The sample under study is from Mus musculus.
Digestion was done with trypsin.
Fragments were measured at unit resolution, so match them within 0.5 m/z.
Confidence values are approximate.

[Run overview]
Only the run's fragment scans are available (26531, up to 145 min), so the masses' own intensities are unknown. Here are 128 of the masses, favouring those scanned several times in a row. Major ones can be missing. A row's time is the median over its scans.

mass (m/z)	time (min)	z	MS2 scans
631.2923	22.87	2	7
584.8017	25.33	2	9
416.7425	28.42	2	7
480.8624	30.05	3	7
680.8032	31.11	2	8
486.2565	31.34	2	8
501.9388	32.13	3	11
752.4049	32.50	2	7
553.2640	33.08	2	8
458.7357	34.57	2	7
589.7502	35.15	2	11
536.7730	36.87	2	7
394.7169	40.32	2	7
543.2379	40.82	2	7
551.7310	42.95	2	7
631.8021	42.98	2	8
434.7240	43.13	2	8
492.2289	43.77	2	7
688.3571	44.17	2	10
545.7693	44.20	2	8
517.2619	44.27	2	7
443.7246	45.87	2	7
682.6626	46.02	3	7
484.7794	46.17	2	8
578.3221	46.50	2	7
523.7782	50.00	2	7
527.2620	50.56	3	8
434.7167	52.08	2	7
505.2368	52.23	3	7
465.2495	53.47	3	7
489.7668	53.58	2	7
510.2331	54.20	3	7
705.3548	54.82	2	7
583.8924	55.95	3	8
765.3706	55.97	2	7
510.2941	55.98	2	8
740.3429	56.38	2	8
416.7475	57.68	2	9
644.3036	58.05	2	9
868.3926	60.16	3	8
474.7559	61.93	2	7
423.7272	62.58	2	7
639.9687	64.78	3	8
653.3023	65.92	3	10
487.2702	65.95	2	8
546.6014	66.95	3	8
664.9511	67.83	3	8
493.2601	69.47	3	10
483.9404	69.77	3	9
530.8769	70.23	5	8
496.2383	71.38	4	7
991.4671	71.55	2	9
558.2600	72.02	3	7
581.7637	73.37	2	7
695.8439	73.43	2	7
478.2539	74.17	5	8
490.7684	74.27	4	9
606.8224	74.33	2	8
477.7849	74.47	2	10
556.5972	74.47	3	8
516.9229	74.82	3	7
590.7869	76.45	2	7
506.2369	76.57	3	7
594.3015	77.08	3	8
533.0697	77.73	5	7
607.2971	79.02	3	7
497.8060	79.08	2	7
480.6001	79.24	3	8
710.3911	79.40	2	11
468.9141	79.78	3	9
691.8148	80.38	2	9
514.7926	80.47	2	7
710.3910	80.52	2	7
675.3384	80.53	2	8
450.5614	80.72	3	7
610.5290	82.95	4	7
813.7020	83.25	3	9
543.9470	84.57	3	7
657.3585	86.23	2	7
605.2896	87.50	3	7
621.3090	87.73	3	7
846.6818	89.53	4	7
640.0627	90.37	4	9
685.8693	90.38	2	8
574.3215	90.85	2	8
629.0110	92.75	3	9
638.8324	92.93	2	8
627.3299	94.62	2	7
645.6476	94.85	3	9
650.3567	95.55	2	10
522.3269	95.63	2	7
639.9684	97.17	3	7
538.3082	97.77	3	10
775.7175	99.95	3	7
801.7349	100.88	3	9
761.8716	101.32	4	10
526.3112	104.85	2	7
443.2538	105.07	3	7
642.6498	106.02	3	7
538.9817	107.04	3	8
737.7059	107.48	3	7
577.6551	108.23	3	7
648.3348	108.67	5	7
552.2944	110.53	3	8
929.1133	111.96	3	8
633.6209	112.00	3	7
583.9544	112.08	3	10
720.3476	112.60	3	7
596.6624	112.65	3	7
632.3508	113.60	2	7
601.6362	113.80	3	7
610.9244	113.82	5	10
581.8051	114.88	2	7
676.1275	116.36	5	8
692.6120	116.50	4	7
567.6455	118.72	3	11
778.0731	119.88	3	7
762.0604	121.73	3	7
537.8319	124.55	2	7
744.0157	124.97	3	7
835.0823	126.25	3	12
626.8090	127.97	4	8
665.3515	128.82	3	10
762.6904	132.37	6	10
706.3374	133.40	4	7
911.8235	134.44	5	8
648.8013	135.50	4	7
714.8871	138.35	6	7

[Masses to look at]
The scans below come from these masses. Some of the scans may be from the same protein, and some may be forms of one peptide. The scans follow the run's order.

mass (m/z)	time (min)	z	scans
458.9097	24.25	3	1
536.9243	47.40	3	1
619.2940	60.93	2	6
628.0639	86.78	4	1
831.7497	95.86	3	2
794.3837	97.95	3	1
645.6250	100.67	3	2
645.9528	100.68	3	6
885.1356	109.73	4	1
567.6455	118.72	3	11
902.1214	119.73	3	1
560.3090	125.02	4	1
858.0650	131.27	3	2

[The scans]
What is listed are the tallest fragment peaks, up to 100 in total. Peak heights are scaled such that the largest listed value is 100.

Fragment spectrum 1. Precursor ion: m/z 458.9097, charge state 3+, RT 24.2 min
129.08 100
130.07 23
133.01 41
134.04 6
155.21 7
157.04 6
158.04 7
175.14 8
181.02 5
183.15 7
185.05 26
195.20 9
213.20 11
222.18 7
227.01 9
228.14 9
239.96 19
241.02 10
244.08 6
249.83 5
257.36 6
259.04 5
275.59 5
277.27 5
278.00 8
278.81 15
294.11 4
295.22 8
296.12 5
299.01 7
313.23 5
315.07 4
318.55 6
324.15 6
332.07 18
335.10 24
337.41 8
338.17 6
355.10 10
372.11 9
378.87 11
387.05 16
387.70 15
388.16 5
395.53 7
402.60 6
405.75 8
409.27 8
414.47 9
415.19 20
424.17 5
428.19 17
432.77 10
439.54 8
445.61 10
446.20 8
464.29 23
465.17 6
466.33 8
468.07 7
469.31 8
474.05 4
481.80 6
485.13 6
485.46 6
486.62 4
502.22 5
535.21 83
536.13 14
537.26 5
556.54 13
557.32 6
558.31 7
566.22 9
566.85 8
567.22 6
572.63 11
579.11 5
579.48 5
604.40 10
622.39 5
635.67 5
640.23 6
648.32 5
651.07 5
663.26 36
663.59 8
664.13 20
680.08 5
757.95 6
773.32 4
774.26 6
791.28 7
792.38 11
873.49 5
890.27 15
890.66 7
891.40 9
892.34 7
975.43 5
Candidate: DQKIVQKAEC[+57.0215]R [99%]
What each peak is:
175.14  y1
335.10  y2
464.29  y3
535.21  y4
663.26  y5
332.07  y5++
791.28  y6
890.27  y7
445.61  y7++
502.22  y8++
244.08  b2
372.11  b3
157.04  y1-H2O
158.04  y1-NH3
227.01  b2-NH3
355.10  b3-NH3
566.22  y9++ or b5-H2O
465.17  y3 iso1
536.13  y4 iso1

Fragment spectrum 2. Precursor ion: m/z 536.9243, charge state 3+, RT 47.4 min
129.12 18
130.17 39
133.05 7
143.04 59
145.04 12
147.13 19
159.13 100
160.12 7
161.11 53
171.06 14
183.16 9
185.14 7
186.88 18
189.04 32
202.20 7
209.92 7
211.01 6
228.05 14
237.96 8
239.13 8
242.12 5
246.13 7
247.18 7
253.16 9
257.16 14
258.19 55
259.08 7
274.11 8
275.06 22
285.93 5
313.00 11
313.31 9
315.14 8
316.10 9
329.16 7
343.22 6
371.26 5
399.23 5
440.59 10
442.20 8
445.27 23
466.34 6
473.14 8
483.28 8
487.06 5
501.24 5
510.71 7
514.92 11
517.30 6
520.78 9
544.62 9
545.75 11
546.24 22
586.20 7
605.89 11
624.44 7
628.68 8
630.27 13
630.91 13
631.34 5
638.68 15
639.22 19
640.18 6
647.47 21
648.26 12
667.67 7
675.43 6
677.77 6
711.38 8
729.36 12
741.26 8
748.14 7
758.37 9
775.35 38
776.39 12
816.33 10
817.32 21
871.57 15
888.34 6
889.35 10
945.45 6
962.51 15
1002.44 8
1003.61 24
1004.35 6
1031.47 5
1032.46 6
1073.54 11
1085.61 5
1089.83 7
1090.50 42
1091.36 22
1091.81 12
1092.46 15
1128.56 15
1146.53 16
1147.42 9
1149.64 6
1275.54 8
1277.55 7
Candidate: STGSWSDLQTRDQK [99%]
What each peak is:
147.13  y1
275.06  y2
546.24  y4
647.47  y5
775.35  y6
888.34  y7
1003.61  y8
1090.50  y9
545.75  y9++
639.22  y10++
189.04  b2
246.13  b3
962.51  b9
667.67  b12++
257.16  y2-H2O
258.19  y2-NH3
758.37  y6-NH3
171.06  b2-H2O
228.05  b3-H2O
501.24  b5-H2O
816.33  b8-H2O
161.11  a2
159.13  imm. W
776.39  y6 iso1
1091.36  y9 iso1

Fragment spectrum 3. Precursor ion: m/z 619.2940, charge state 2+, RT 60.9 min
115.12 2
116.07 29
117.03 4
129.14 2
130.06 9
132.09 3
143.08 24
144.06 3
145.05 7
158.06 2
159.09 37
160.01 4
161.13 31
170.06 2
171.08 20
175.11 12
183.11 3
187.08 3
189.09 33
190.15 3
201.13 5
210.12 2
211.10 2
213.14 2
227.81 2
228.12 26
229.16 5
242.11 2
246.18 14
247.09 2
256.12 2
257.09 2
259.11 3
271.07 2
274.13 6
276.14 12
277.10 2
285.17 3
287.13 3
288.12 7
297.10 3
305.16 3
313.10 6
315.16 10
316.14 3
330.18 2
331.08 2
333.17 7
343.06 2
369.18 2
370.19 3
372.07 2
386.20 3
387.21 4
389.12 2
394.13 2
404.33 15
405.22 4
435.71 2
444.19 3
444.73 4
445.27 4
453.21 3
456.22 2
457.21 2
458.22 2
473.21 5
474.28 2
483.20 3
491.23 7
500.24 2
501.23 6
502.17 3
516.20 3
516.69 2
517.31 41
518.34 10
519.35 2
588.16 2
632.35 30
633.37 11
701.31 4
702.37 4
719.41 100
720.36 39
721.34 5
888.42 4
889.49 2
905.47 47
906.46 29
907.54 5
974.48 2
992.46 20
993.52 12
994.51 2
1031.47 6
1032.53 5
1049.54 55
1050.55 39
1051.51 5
Compared with scan 2, the neutral mass is about 371.18 Da lighter. Shared peaks include that scan's b2 and b3. Moved by the same mass: that scan's y4 to 175.11 (y1 here), y5 to 276.14 (y2 here), y6 to 404.33 (y3 here), y7 to 517.31 (y4 here), y8 to 632.35 (y5 here).
Candidate: STGSWSDLQTR [99%]
What each peak is:
175.11  y1
276.14  y2
404.33  y3
517.31  y4
632.35  y5
719.41  y6
905.47  y7
992.46  y8
1049.54  y9
189.09  b2
246.18  b3
333.17  b4
721.34  b7
158.06  y1-NH3
259.11  y2-NH3
386.20  y3-H2O
387.21  y3-NH3
888.42  y7-NH3
974.48  y8-H2O
1031.47  y9-H2O
171.08  b2-H2O
228.12  b3-H2O
315.16  b4-H2O
501.23  b5-H2O
588.16  b6-H2O
161.13  a2
305.16  a4
491.23  a5
159.09  imm. W
405.22  y3 iso1
518.34  y4 iso1
633.37  y5 iso1
720.36  y6 iso1
889.49  y7-NH3 iso1
906.46  y7 iso1
993.52  y8 iso1
1050.55  y9 iso1

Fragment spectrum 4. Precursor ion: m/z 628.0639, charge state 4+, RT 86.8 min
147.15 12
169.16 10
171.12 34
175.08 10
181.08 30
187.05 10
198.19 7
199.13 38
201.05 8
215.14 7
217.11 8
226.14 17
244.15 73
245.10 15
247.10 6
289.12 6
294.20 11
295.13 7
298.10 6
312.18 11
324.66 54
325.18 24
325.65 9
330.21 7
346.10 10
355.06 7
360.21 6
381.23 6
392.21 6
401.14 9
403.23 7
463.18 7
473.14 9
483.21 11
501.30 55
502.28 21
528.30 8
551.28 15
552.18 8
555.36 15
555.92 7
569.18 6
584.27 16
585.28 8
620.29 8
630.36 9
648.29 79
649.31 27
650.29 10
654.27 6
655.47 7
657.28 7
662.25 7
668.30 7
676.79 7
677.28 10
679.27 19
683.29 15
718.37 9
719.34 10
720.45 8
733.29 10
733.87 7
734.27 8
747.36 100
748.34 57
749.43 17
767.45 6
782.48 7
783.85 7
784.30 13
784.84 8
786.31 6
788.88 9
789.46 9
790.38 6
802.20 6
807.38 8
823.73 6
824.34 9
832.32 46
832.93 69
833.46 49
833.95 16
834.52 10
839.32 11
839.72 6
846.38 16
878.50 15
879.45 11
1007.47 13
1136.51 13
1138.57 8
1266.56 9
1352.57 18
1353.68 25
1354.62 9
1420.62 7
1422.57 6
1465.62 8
Candidate: KGESVM[+15.9949]VVPTLSEEEAKQC[+57.0215]FPK [99%]
What each peak is:
147.15  y1
244.15  y2
551.28  y4
679.27  y5
807.38  y6
878.50  y7
1007.47  y8
1136.51  y9
1352.57  y11
677.28  y11++
1465.62  y12
733.29  y12++
784.30  y13++
832.32  y14++
555.36  y14+++
501.30  b5
648.29  b6
324.66  b6++
747.36  b7
846.38  b8
226.14  y2-H2O
662.25  y5-NH3
789.46  y6-H2O
169.16  b2-NH3
298.10  b3-NH3
483.21  b5-H2O
630.36  b6-H2O
620.29  a6
719.34  a7
502.28  b5 iso1
649.31  b6 iso1
748.34  b7 iso1

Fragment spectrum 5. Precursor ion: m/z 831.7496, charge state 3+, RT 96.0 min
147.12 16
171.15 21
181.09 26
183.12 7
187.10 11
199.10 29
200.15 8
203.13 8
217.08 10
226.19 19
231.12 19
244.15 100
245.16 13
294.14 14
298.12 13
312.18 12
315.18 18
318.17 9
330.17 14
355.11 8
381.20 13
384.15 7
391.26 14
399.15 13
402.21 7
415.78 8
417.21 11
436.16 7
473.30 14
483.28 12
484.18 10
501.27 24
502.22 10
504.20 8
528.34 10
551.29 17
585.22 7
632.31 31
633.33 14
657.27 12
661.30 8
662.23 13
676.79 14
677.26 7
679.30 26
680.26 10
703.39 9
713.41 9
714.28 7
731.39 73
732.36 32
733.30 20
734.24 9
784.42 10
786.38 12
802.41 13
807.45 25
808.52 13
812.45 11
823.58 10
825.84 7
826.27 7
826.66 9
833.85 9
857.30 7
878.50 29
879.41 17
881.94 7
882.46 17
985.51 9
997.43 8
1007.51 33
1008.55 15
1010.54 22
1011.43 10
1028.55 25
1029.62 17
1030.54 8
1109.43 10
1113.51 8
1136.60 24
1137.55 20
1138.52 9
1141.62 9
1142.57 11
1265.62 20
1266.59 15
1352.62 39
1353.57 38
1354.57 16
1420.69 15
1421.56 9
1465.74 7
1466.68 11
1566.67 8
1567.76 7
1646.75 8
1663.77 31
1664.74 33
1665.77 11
Compared with scan 4, the neutral mass is about 16.00 Da lighter. Recurring here: scan 4's y5, y6, y7, y8, y9, y11, y11++ and y12. Shifted by that mass: scan 4's b6 to 632.31, b7 to 731.39.
Candidate: KGESVMVVPTLSEEEAKQC[+57.0215]FPK [99%]
What each peak is:
147.12  y1
244.15  y2
391.26  y3
551.29  y4
679.30  y5
807.45  y6
878.50  y7
1007.51  y8
1136.60  y9
1265.62  y10
1352.62  y11
676.79  y11++
1465.74  y12
1566.67  y13
1663.77  y14
881.94  y15++
315.18  b3
402.21  b4
501.27  b5
632.31  b6
731.39  b7
415.78  b8++
1028.55  b10
1141.62  b11
226.19  y2-H2O
661.30  y5-H2O
1646.75  y14-NH3
823.58  y14-H2O++
298.12  b3-NH3
384.15  b4-H2O
483.28  b5-H2O
713.41  b7-H2O
812.45  b8-H2O
1010.54  b10-H2O
473.30  a5
703.39  a7
825.84  p-H2O+++
502.22  b5 iso1
633.33  b6 iso1
680.26  y5 iso1
732.36  b7 iso1
879.41  y7 iso1
1008.55  y8 iso1
1011.43  b10-H2O iso1
1029.62  b10 iso1
1137.55  y9 iso1
1266.59  y10 iso1
1353.57  y11 iso1
1567.76  y13 iso1
1664.74  y14 iso1

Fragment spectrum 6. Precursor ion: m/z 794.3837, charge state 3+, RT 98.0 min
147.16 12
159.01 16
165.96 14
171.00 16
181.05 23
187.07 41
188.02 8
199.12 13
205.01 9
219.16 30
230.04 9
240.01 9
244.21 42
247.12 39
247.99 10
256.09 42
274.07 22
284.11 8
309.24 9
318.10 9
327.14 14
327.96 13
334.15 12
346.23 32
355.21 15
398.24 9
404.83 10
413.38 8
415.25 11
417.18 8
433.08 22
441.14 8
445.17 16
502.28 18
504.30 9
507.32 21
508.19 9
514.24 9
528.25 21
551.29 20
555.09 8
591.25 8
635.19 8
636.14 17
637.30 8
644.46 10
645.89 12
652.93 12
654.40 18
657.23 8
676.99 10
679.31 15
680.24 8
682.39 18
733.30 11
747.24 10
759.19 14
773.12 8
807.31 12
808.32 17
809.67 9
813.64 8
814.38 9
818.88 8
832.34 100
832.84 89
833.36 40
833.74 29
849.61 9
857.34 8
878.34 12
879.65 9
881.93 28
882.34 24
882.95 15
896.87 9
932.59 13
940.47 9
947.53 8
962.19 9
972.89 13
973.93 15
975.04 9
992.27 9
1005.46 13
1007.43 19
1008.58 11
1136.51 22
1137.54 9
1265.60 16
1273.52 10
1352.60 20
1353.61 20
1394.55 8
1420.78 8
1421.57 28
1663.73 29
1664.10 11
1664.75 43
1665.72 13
Compared with scan 4, this peptide measures about 128.10 Da lighter. The peaks in common include scan 4's y6, y7, y8, y9, y11, y11++, y12++ and y14++.
Candidate: GESVM[+15.9949]VVPTLSEEEAKQC[+57.0215]FPK [99%]
What each peak is:
147.16  y1
244.21  y2
551.29  y4
679.31  y5
807.31  y6
878.34  y7
1007.43  y8
504.30  y8++
1136.51  y9
1265.60  y10
1352.60  y11
676.99  y11++
733.30  y12++
1663.73  y14
832.34  y14++
881.93  y15++
1005.46  y17++
187.07  b2
274.07  b3
256.09  b3-H2O
159.01  a2
591.25  a6
680.24  y5 iso1
1008.58  y8 iso1
1137.54  y9 iso1
1353.61  y11 iso1

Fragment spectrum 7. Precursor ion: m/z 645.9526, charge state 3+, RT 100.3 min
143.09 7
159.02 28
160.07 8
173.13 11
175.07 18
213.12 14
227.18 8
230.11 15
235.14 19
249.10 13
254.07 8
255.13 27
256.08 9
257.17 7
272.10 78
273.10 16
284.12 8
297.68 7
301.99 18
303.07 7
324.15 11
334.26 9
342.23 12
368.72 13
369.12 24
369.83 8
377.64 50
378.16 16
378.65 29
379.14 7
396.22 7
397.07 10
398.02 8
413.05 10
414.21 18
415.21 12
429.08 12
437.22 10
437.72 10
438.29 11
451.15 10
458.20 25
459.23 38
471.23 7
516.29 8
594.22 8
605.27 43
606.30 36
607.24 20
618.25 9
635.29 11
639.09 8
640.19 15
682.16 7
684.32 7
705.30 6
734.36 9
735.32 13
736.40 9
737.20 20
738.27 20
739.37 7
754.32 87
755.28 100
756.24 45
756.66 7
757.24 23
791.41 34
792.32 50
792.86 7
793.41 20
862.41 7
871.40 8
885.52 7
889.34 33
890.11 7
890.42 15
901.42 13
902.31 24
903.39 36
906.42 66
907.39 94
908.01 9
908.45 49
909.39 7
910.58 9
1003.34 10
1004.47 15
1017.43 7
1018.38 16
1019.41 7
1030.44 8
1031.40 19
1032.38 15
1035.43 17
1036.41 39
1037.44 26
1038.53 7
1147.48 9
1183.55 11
Candidate: C[+57.0215]PRPQDFEN[+0.9840]GEFWPR [90%]
What each peak is:
175.07  y1
272.10  y2
458.20  y3
605.27  y4
734.36  y5
791.41  y6
906.42  y7
1035.43  y8
414.21  b3
754.32  b6
377.64  b6++
901.42  b7
451.15  b7++
1030.44  b8
255.13  y2-NH3
1017.43  y8-H2O
1018.38  y8-NH3
230.11  a2
159.02  imm. W
1019.41  y8-NH3 iso1

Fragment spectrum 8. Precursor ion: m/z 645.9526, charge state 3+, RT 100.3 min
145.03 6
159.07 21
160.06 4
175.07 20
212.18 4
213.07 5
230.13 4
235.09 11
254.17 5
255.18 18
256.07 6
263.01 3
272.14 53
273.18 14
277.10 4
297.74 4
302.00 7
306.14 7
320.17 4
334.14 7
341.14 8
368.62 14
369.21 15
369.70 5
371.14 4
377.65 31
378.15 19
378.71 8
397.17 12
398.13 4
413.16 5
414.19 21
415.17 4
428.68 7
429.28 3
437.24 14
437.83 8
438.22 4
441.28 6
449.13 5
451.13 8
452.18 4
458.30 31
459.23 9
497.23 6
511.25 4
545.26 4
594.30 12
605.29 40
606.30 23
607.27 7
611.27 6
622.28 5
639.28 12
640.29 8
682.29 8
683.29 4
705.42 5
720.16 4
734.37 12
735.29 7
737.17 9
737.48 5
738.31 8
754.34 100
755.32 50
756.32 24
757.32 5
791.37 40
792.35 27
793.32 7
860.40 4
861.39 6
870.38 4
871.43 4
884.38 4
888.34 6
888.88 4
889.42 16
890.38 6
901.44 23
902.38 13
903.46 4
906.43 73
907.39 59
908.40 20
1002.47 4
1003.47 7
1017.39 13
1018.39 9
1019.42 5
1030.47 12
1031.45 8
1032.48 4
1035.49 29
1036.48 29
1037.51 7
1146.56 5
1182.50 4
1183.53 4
Same precursor as scan 7 and at about the same time. The peaks in common include scan 7's y1, y2, y3, y4, y5, y6, y7 and y8.
Candidate: C[+57.0215]PRPQDFEN[+0.9840]GEFWPR [98%]
What each peak is:
175.07  y1
272.14  y2
458.30  y3
605.29  y4
734.37  y5
791.37  y6
906.43  y7
1035.49  y8
1182.50  y9
414.19  b3
511.25  b4
639.28  b5
320.17  b5++
754.34  b6
377.65  b6++
901.44  b7
1030.47  b8
254.17  y2-H2O
255.18  y2-NH3
441.28  y3-NH3
889.42  y7-NH3
397.17  b3-NH3
622.28  b5-NH3
884.38  b7-NH3
159.07  imm. W
398.13  b3-NH3 iso1
415.17  b3 iso1
459.23  y3 iso1
735.29  y5 iso1
755.32  b6 iso1
792.35  y6 iso1
890.38  y7-NH3 iso1
902.38  b7 iso1
1031.45  b8 iso1

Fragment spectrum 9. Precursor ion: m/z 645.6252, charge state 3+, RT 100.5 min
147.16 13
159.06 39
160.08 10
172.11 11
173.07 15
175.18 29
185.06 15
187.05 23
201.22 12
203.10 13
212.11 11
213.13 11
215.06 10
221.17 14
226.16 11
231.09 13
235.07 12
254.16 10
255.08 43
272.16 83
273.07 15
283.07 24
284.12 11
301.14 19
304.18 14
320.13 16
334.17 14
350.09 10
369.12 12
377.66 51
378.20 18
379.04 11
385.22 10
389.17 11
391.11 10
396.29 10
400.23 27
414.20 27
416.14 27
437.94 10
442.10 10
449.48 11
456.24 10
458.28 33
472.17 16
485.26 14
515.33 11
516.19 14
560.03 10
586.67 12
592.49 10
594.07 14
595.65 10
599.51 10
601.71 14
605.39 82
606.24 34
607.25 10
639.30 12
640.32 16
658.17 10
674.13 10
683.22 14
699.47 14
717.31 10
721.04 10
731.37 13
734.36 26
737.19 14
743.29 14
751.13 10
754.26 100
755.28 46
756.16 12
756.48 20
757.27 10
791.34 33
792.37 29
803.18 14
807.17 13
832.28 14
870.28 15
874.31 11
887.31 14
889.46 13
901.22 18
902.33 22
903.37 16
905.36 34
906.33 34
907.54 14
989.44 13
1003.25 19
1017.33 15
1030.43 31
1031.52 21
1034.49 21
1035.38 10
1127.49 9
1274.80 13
Relative to scan 7, this peptide measures about 0.98 Da lighter. Shared peaks include that scan's b6++, b8, y1, y2, y3, y4, y5 and y6.
Candidate: C[+57.0215]PRPQDFENGEFWPR [99%]
What each peak is:
175.18  y1
272.16  y2
458.28  y3
605.39  y4
734.36  y5
791.34  y6
905.36  y7
1034.49  y8
414.20  b3
639.30  b5
320.13  b5++
754.26  b6
377.66  b6++
1030.43  b8
516.19  b8++
832.28  b13++
254.16  y2-H2O
717.31  y5-NH3
159.06  imm. W
606.24  y4 iso1
755.28  b6 iso1
1031.52  b8 iso1
1035.38  y8 iso1

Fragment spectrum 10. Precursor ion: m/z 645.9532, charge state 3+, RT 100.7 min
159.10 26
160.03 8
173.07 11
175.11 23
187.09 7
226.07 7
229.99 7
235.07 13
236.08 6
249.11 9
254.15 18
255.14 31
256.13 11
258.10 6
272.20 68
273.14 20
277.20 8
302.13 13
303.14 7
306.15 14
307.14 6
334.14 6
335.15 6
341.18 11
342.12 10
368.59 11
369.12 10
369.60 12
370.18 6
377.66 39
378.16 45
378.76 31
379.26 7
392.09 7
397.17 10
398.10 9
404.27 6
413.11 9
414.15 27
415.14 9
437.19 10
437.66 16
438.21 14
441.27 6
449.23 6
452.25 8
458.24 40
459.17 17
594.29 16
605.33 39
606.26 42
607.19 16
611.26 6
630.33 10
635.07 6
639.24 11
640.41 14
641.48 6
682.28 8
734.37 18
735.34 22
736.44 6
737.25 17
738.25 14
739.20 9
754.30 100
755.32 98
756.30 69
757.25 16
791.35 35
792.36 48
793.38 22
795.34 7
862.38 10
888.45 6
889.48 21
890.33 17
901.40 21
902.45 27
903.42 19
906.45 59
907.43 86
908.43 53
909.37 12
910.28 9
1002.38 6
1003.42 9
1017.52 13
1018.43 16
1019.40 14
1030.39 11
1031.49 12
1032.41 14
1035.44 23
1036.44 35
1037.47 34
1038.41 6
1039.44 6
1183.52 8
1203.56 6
The same precursor as scan 7 and at about the same time. Recurring here: that scan's y1, y2, y3, y4, y5, y6, y7 and y8.
Candidate: C[+57.0215]PRPQDFEN[+0.9840]GEFWPR [90%]
What each peak is:
175.11  y1
272.20  y2
458.24  y3
605.33  y4
734.37  y5
791.35  y6
906.45  y7
1035.44  y8
258.10  b2
414.15  b3
639.24  b5
754.30  b6
378.16  b6++
901.40  b7
1030.39  b8
254.15  y2-H2O
255.14  y2-NH3
441.27  y3-NH3
1018.43  y8-NH3
397.17  b3-NH3
737.25  b6-NH3
611.26  a5
159.10  imm. W
415.14  b3 iso1
459.17  y3 iso1

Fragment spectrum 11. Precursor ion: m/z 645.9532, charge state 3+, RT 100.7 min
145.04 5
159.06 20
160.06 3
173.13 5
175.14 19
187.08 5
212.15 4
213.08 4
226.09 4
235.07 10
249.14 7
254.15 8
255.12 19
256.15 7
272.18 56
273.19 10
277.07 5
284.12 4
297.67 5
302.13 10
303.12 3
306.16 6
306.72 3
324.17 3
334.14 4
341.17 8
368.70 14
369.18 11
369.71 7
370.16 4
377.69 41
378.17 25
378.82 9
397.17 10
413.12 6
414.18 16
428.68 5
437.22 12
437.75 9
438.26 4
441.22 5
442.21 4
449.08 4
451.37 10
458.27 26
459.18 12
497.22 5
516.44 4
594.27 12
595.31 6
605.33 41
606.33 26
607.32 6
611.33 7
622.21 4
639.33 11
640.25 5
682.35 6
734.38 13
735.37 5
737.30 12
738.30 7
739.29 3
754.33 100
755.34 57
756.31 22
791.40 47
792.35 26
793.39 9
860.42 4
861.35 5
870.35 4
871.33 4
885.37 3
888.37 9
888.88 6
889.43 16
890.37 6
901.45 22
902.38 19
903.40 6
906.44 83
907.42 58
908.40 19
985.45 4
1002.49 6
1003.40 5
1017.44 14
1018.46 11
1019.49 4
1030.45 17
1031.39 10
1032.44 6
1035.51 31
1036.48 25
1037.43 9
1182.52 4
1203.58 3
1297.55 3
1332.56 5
Same precursor as scan 10 and at about the same time. Shared peaks include scan 10's y1, y2, y3, y4, y5, y6, y7 and y8.
Candidate: C[+57.0215]PRPQDFEN[+0.9840]GEFWPR [98%]
What each peak is:
175.14  y1
272.18  y2
458.27  y3
605.33  y4
734.38  y5
791.40  y6
906.44  y7
1035.51  y8
1182.52  y9
1297.55  y10
414.18  b3
639.33  b5
754.33  b6
377.69  b6++
901.45  b7
451.37  b7++
1030.45  b8
254.15  y2-H2O
255.12  y2-NH3
441.22  y3-NH3
889.43  y7-NH3
1017.44  y8-H2O
397.17  b3-NH3
737.30  b6-NH3
611.33  a5
888.37  y14++ or y7-H2O
159.06  imm. W
640.25  b5 iso1
735.37  y5 iso1
738.30  b6-NH3 iso1
755.34  b6 iso1
792.35  y6 iso1
890.37  y7-NH3 iso1
907.42  y7 iso1
1018.46  y8-H2O iso1
1031.39  b8 iso1
1036.48  y8 iso1

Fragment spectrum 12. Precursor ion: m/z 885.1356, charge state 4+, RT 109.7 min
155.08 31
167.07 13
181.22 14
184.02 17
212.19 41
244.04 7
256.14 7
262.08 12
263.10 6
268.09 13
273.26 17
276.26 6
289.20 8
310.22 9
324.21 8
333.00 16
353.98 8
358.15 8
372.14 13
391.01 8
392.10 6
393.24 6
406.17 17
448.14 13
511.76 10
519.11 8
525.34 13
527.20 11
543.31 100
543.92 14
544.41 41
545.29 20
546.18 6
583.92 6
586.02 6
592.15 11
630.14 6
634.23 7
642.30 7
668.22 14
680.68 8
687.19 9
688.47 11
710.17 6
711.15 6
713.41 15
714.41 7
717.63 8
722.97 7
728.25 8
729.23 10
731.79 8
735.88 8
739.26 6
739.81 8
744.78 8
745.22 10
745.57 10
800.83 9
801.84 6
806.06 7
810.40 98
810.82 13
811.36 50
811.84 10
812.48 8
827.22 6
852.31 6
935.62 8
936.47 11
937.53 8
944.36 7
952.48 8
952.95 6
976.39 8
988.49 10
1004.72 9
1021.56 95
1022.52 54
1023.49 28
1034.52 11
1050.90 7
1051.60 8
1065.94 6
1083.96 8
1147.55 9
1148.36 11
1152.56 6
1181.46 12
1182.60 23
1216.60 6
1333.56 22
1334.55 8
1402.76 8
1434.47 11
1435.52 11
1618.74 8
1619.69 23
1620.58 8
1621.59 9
Candidate: TC[+57.0215]QEN[+0.9840]GRWDGQTAIC[+57.0215]DDGAGYC[+57.0215]PNPGIPIGTR [85%]
What each peak is:
276.26  y2
167.07  y3++
543.31  y5
713.41  y7
810.40  y8
1021.56  y10
1181.46  y11
262.08  b2
519.11  b4
634.23  b5
1148.36  b9
1333.56  b11
1434.47  b12
1618.74  b14
525.34  y5-H2O
244.04  b2-H2O
372.14  b3-H2O
714.41  y7 iso1
1022.52  y10 iso1
1334.55  b11 iso1
1435.52  b12 iso1

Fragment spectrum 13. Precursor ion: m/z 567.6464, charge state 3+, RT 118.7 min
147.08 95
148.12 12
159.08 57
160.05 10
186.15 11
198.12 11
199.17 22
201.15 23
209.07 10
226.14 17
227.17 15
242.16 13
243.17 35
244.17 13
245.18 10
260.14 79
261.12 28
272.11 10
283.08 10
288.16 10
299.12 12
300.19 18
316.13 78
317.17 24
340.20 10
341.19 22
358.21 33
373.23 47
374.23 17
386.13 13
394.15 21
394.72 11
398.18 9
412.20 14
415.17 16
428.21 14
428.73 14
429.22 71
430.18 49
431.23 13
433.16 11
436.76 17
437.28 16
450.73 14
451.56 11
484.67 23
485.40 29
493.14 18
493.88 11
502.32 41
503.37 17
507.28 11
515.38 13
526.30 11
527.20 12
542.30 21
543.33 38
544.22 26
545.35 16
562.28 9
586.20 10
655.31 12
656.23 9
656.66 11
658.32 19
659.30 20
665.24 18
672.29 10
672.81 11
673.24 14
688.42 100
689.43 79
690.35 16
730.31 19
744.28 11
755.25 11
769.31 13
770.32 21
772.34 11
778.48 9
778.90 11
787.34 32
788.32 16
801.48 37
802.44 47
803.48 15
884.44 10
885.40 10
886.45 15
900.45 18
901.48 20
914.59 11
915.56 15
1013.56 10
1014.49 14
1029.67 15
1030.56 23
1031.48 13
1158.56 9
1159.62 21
Candidate: unidentified

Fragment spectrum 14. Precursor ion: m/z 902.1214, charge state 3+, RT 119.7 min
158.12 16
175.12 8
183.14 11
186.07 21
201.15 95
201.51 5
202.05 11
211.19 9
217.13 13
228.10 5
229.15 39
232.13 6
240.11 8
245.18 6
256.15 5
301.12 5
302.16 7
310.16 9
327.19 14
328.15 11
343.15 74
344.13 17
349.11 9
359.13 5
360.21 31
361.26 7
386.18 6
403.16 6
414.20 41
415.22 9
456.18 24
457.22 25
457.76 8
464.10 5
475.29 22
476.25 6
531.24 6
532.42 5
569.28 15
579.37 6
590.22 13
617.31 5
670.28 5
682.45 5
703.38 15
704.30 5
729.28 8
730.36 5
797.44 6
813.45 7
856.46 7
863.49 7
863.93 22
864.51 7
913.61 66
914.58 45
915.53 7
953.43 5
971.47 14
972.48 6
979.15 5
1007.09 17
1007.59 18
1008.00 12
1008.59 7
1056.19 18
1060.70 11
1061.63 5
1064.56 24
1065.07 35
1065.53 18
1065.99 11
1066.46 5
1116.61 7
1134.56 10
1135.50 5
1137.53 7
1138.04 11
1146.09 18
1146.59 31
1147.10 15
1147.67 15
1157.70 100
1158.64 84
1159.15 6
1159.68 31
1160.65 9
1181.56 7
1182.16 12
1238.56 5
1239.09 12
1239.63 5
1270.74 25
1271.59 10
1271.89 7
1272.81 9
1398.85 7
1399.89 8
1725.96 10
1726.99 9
Candidate: DINAYN[+0.9840]GETPTEKLPFPIIDDKGR [35%]
What each peak is:
175.12  y1
232.13  y2
360.21  y3
475.29  y4
590.22  y5
703.38  y6
913.61  y8
1060.70  y9
1157.70  y10
579.37  y10++
1270.74  y11
1398.85  y12
1725.96  y15
863.49  y15++
1007.09  y18++
1064.56  y19++
1146.09  y20++
1181.56  y21++
1239.09  y22++
229.15  b2
343.15  b3
414.20  b4
158.12  y1-NH3
211.19  b2-H2O
201.15  a2
386.18  a4
457.22  y4-H2O or y8++
361.26  y3 iso1
415.22  b4 iso1
476.25  y4 iso1
704.30  y6 iso1
914.58  y8 iso1
1061.63  y9 iso1
1158.64  y10 iso1
1271.59  y11 iso1
1726.99  y15 iso1

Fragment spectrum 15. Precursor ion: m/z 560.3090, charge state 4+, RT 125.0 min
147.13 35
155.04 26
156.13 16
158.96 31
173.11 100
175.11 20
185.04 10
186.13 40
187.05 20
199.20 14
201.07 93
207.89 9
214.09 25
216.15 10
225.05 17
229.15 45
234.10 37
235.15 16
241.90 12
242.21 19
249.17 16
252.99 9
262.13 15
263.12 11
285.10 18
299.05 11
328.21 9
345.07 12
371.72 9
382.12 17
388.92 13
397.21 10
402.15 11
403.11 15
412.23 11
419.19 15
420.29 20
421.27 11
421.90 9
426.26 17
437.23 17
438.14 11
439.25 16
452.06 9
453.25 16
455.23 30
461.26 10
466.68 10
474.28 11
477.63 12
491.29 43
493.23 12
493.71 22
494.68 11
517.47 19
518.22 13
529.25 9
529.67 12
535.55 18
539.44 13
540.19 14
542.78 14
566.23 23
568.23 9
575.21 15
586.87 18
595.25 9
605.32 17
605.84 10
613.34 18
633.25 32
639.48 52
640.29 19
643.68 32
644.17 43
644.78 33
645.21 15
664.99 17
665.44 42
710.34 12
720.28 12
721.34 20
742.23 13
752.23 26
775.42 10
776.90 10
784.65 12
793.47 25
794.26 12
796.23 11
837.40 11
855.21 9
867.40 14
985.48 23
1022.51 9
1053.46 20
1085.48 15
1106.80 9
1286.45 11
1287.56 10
Candidate: NVKLIALSIDSVEDHLAWSK [99%]
What each peak is:
147.13  y1
234.10  y2
420.29  y3
491.29  y4
985.48  y8
644.17  y11++
633.25  y17+++
214.09  b2
455.23  b4
568.23  b5
639.48  b6
216.15  y2-H2O
474.28  y4-NH3
186.13  a2
158.96  imm. W
640.29  b6 iso1

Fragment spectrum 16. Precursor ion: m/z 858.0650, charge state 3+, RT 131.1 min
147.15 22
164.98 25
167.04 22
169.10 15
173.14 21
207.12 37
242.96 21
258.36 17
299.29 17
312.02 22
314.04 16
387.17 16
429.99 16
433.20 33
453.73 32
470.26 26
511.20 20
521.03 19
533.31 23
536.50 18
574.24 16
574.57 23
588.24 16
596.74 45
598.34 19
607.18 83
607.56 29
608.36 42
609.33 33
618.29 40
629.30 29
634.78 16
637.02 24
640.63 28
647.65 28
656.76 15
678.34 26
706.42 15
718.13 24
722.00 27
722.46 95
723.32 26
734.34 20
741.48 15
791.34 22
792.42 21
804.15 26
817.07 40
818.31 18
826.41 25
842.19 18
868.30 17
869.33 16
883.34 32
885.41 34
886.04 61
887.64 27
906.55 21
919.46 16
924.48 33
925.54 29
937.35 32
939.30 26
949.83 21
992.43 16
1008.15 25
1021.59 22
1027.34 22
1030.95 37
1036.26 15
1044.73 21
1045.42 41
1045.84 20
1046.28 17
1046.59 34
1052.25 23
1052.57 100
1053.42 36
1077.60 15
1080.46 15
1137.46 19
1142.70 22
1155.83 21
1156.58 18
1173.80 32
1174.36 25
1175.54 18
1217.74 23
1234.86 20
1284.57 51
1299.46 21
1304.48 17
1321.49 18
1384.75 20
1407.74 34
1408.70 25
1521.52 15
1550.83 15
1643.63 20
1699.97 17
Candidate: SPFYNLSDQISFQC[+57.0215]YDGYVLR [99%]
What each peak is:
607.56  y5
885.41  y7
1045.42  y8
1173.80  y9
1407.74  y11
924.48  b8
1052.57  b9
906.55  b8-H2O
574.57  b10-H2O++
722.46  y6 or b6
1053.42  b9 iso1
1408.70  y11 iso1

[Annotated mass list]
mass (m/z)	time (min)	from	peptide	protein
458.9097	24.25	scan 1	DQKIVQKAEC[+57.0215]R	Cfb
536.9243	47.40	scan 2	STGSWSDLQTRDQK	Cfb
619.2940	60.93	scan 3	STGSWSDLQTR	Cfb
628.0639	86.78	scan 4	KGESVM[+15.9949]VVPTLSEEEAKQC[+57.0215]FPK	Prdx6
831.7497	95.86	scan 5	KGESVMVVPTLSEEEAKQC[+57.0215]FPK	Prdx6
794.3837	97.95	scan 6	GESVM[+15.9949]VVPTLSEEEAKQC[+57.0215]FPK	Prdx6
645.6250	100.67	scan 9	C[+57.0215]PRPQDFENGEFWPR	Cfb
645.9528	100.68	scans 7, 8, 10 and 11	C[+57.0215]PRPQDFEN[+0.9840]GEFWPR	Cfb
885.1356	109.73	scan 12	TC[+57.0215]QEN[+0.9840]GRWDGQTAIC[+57.0215]DDGAGYC[+57.0215]PNPGIPIGTR	Cfb
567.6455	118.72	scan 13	unknown	-
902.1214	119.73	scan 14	DINAYN[+0.9840]GETPTEKLPFPIIDDKGR (only a guess)	Prdx6, if the peptide is right
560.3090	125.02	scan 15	NVKLIALSIDSVEDHLAWSK	Prdx6
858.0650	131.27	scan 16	SPFYNLSDQISFQC[+57.0215]YDGYVLR	Cfb

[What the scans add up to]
- Scans 1, 2, 3, 7, 8, 9, 10, 11, 12 and 16: 6 peptides of Complement factor B (Cfb, P04186). These scans cover residues 75-96, 100-135 and 141-172 of its 761 residues.
- Scans 4, 5, 6 and 15: 3 peptides of Peroxiredoxin-6 (Prdx6, O08709). These scans cover residues 65-84 and 183-204 of its 224 residues. Scan 14 may belong here too.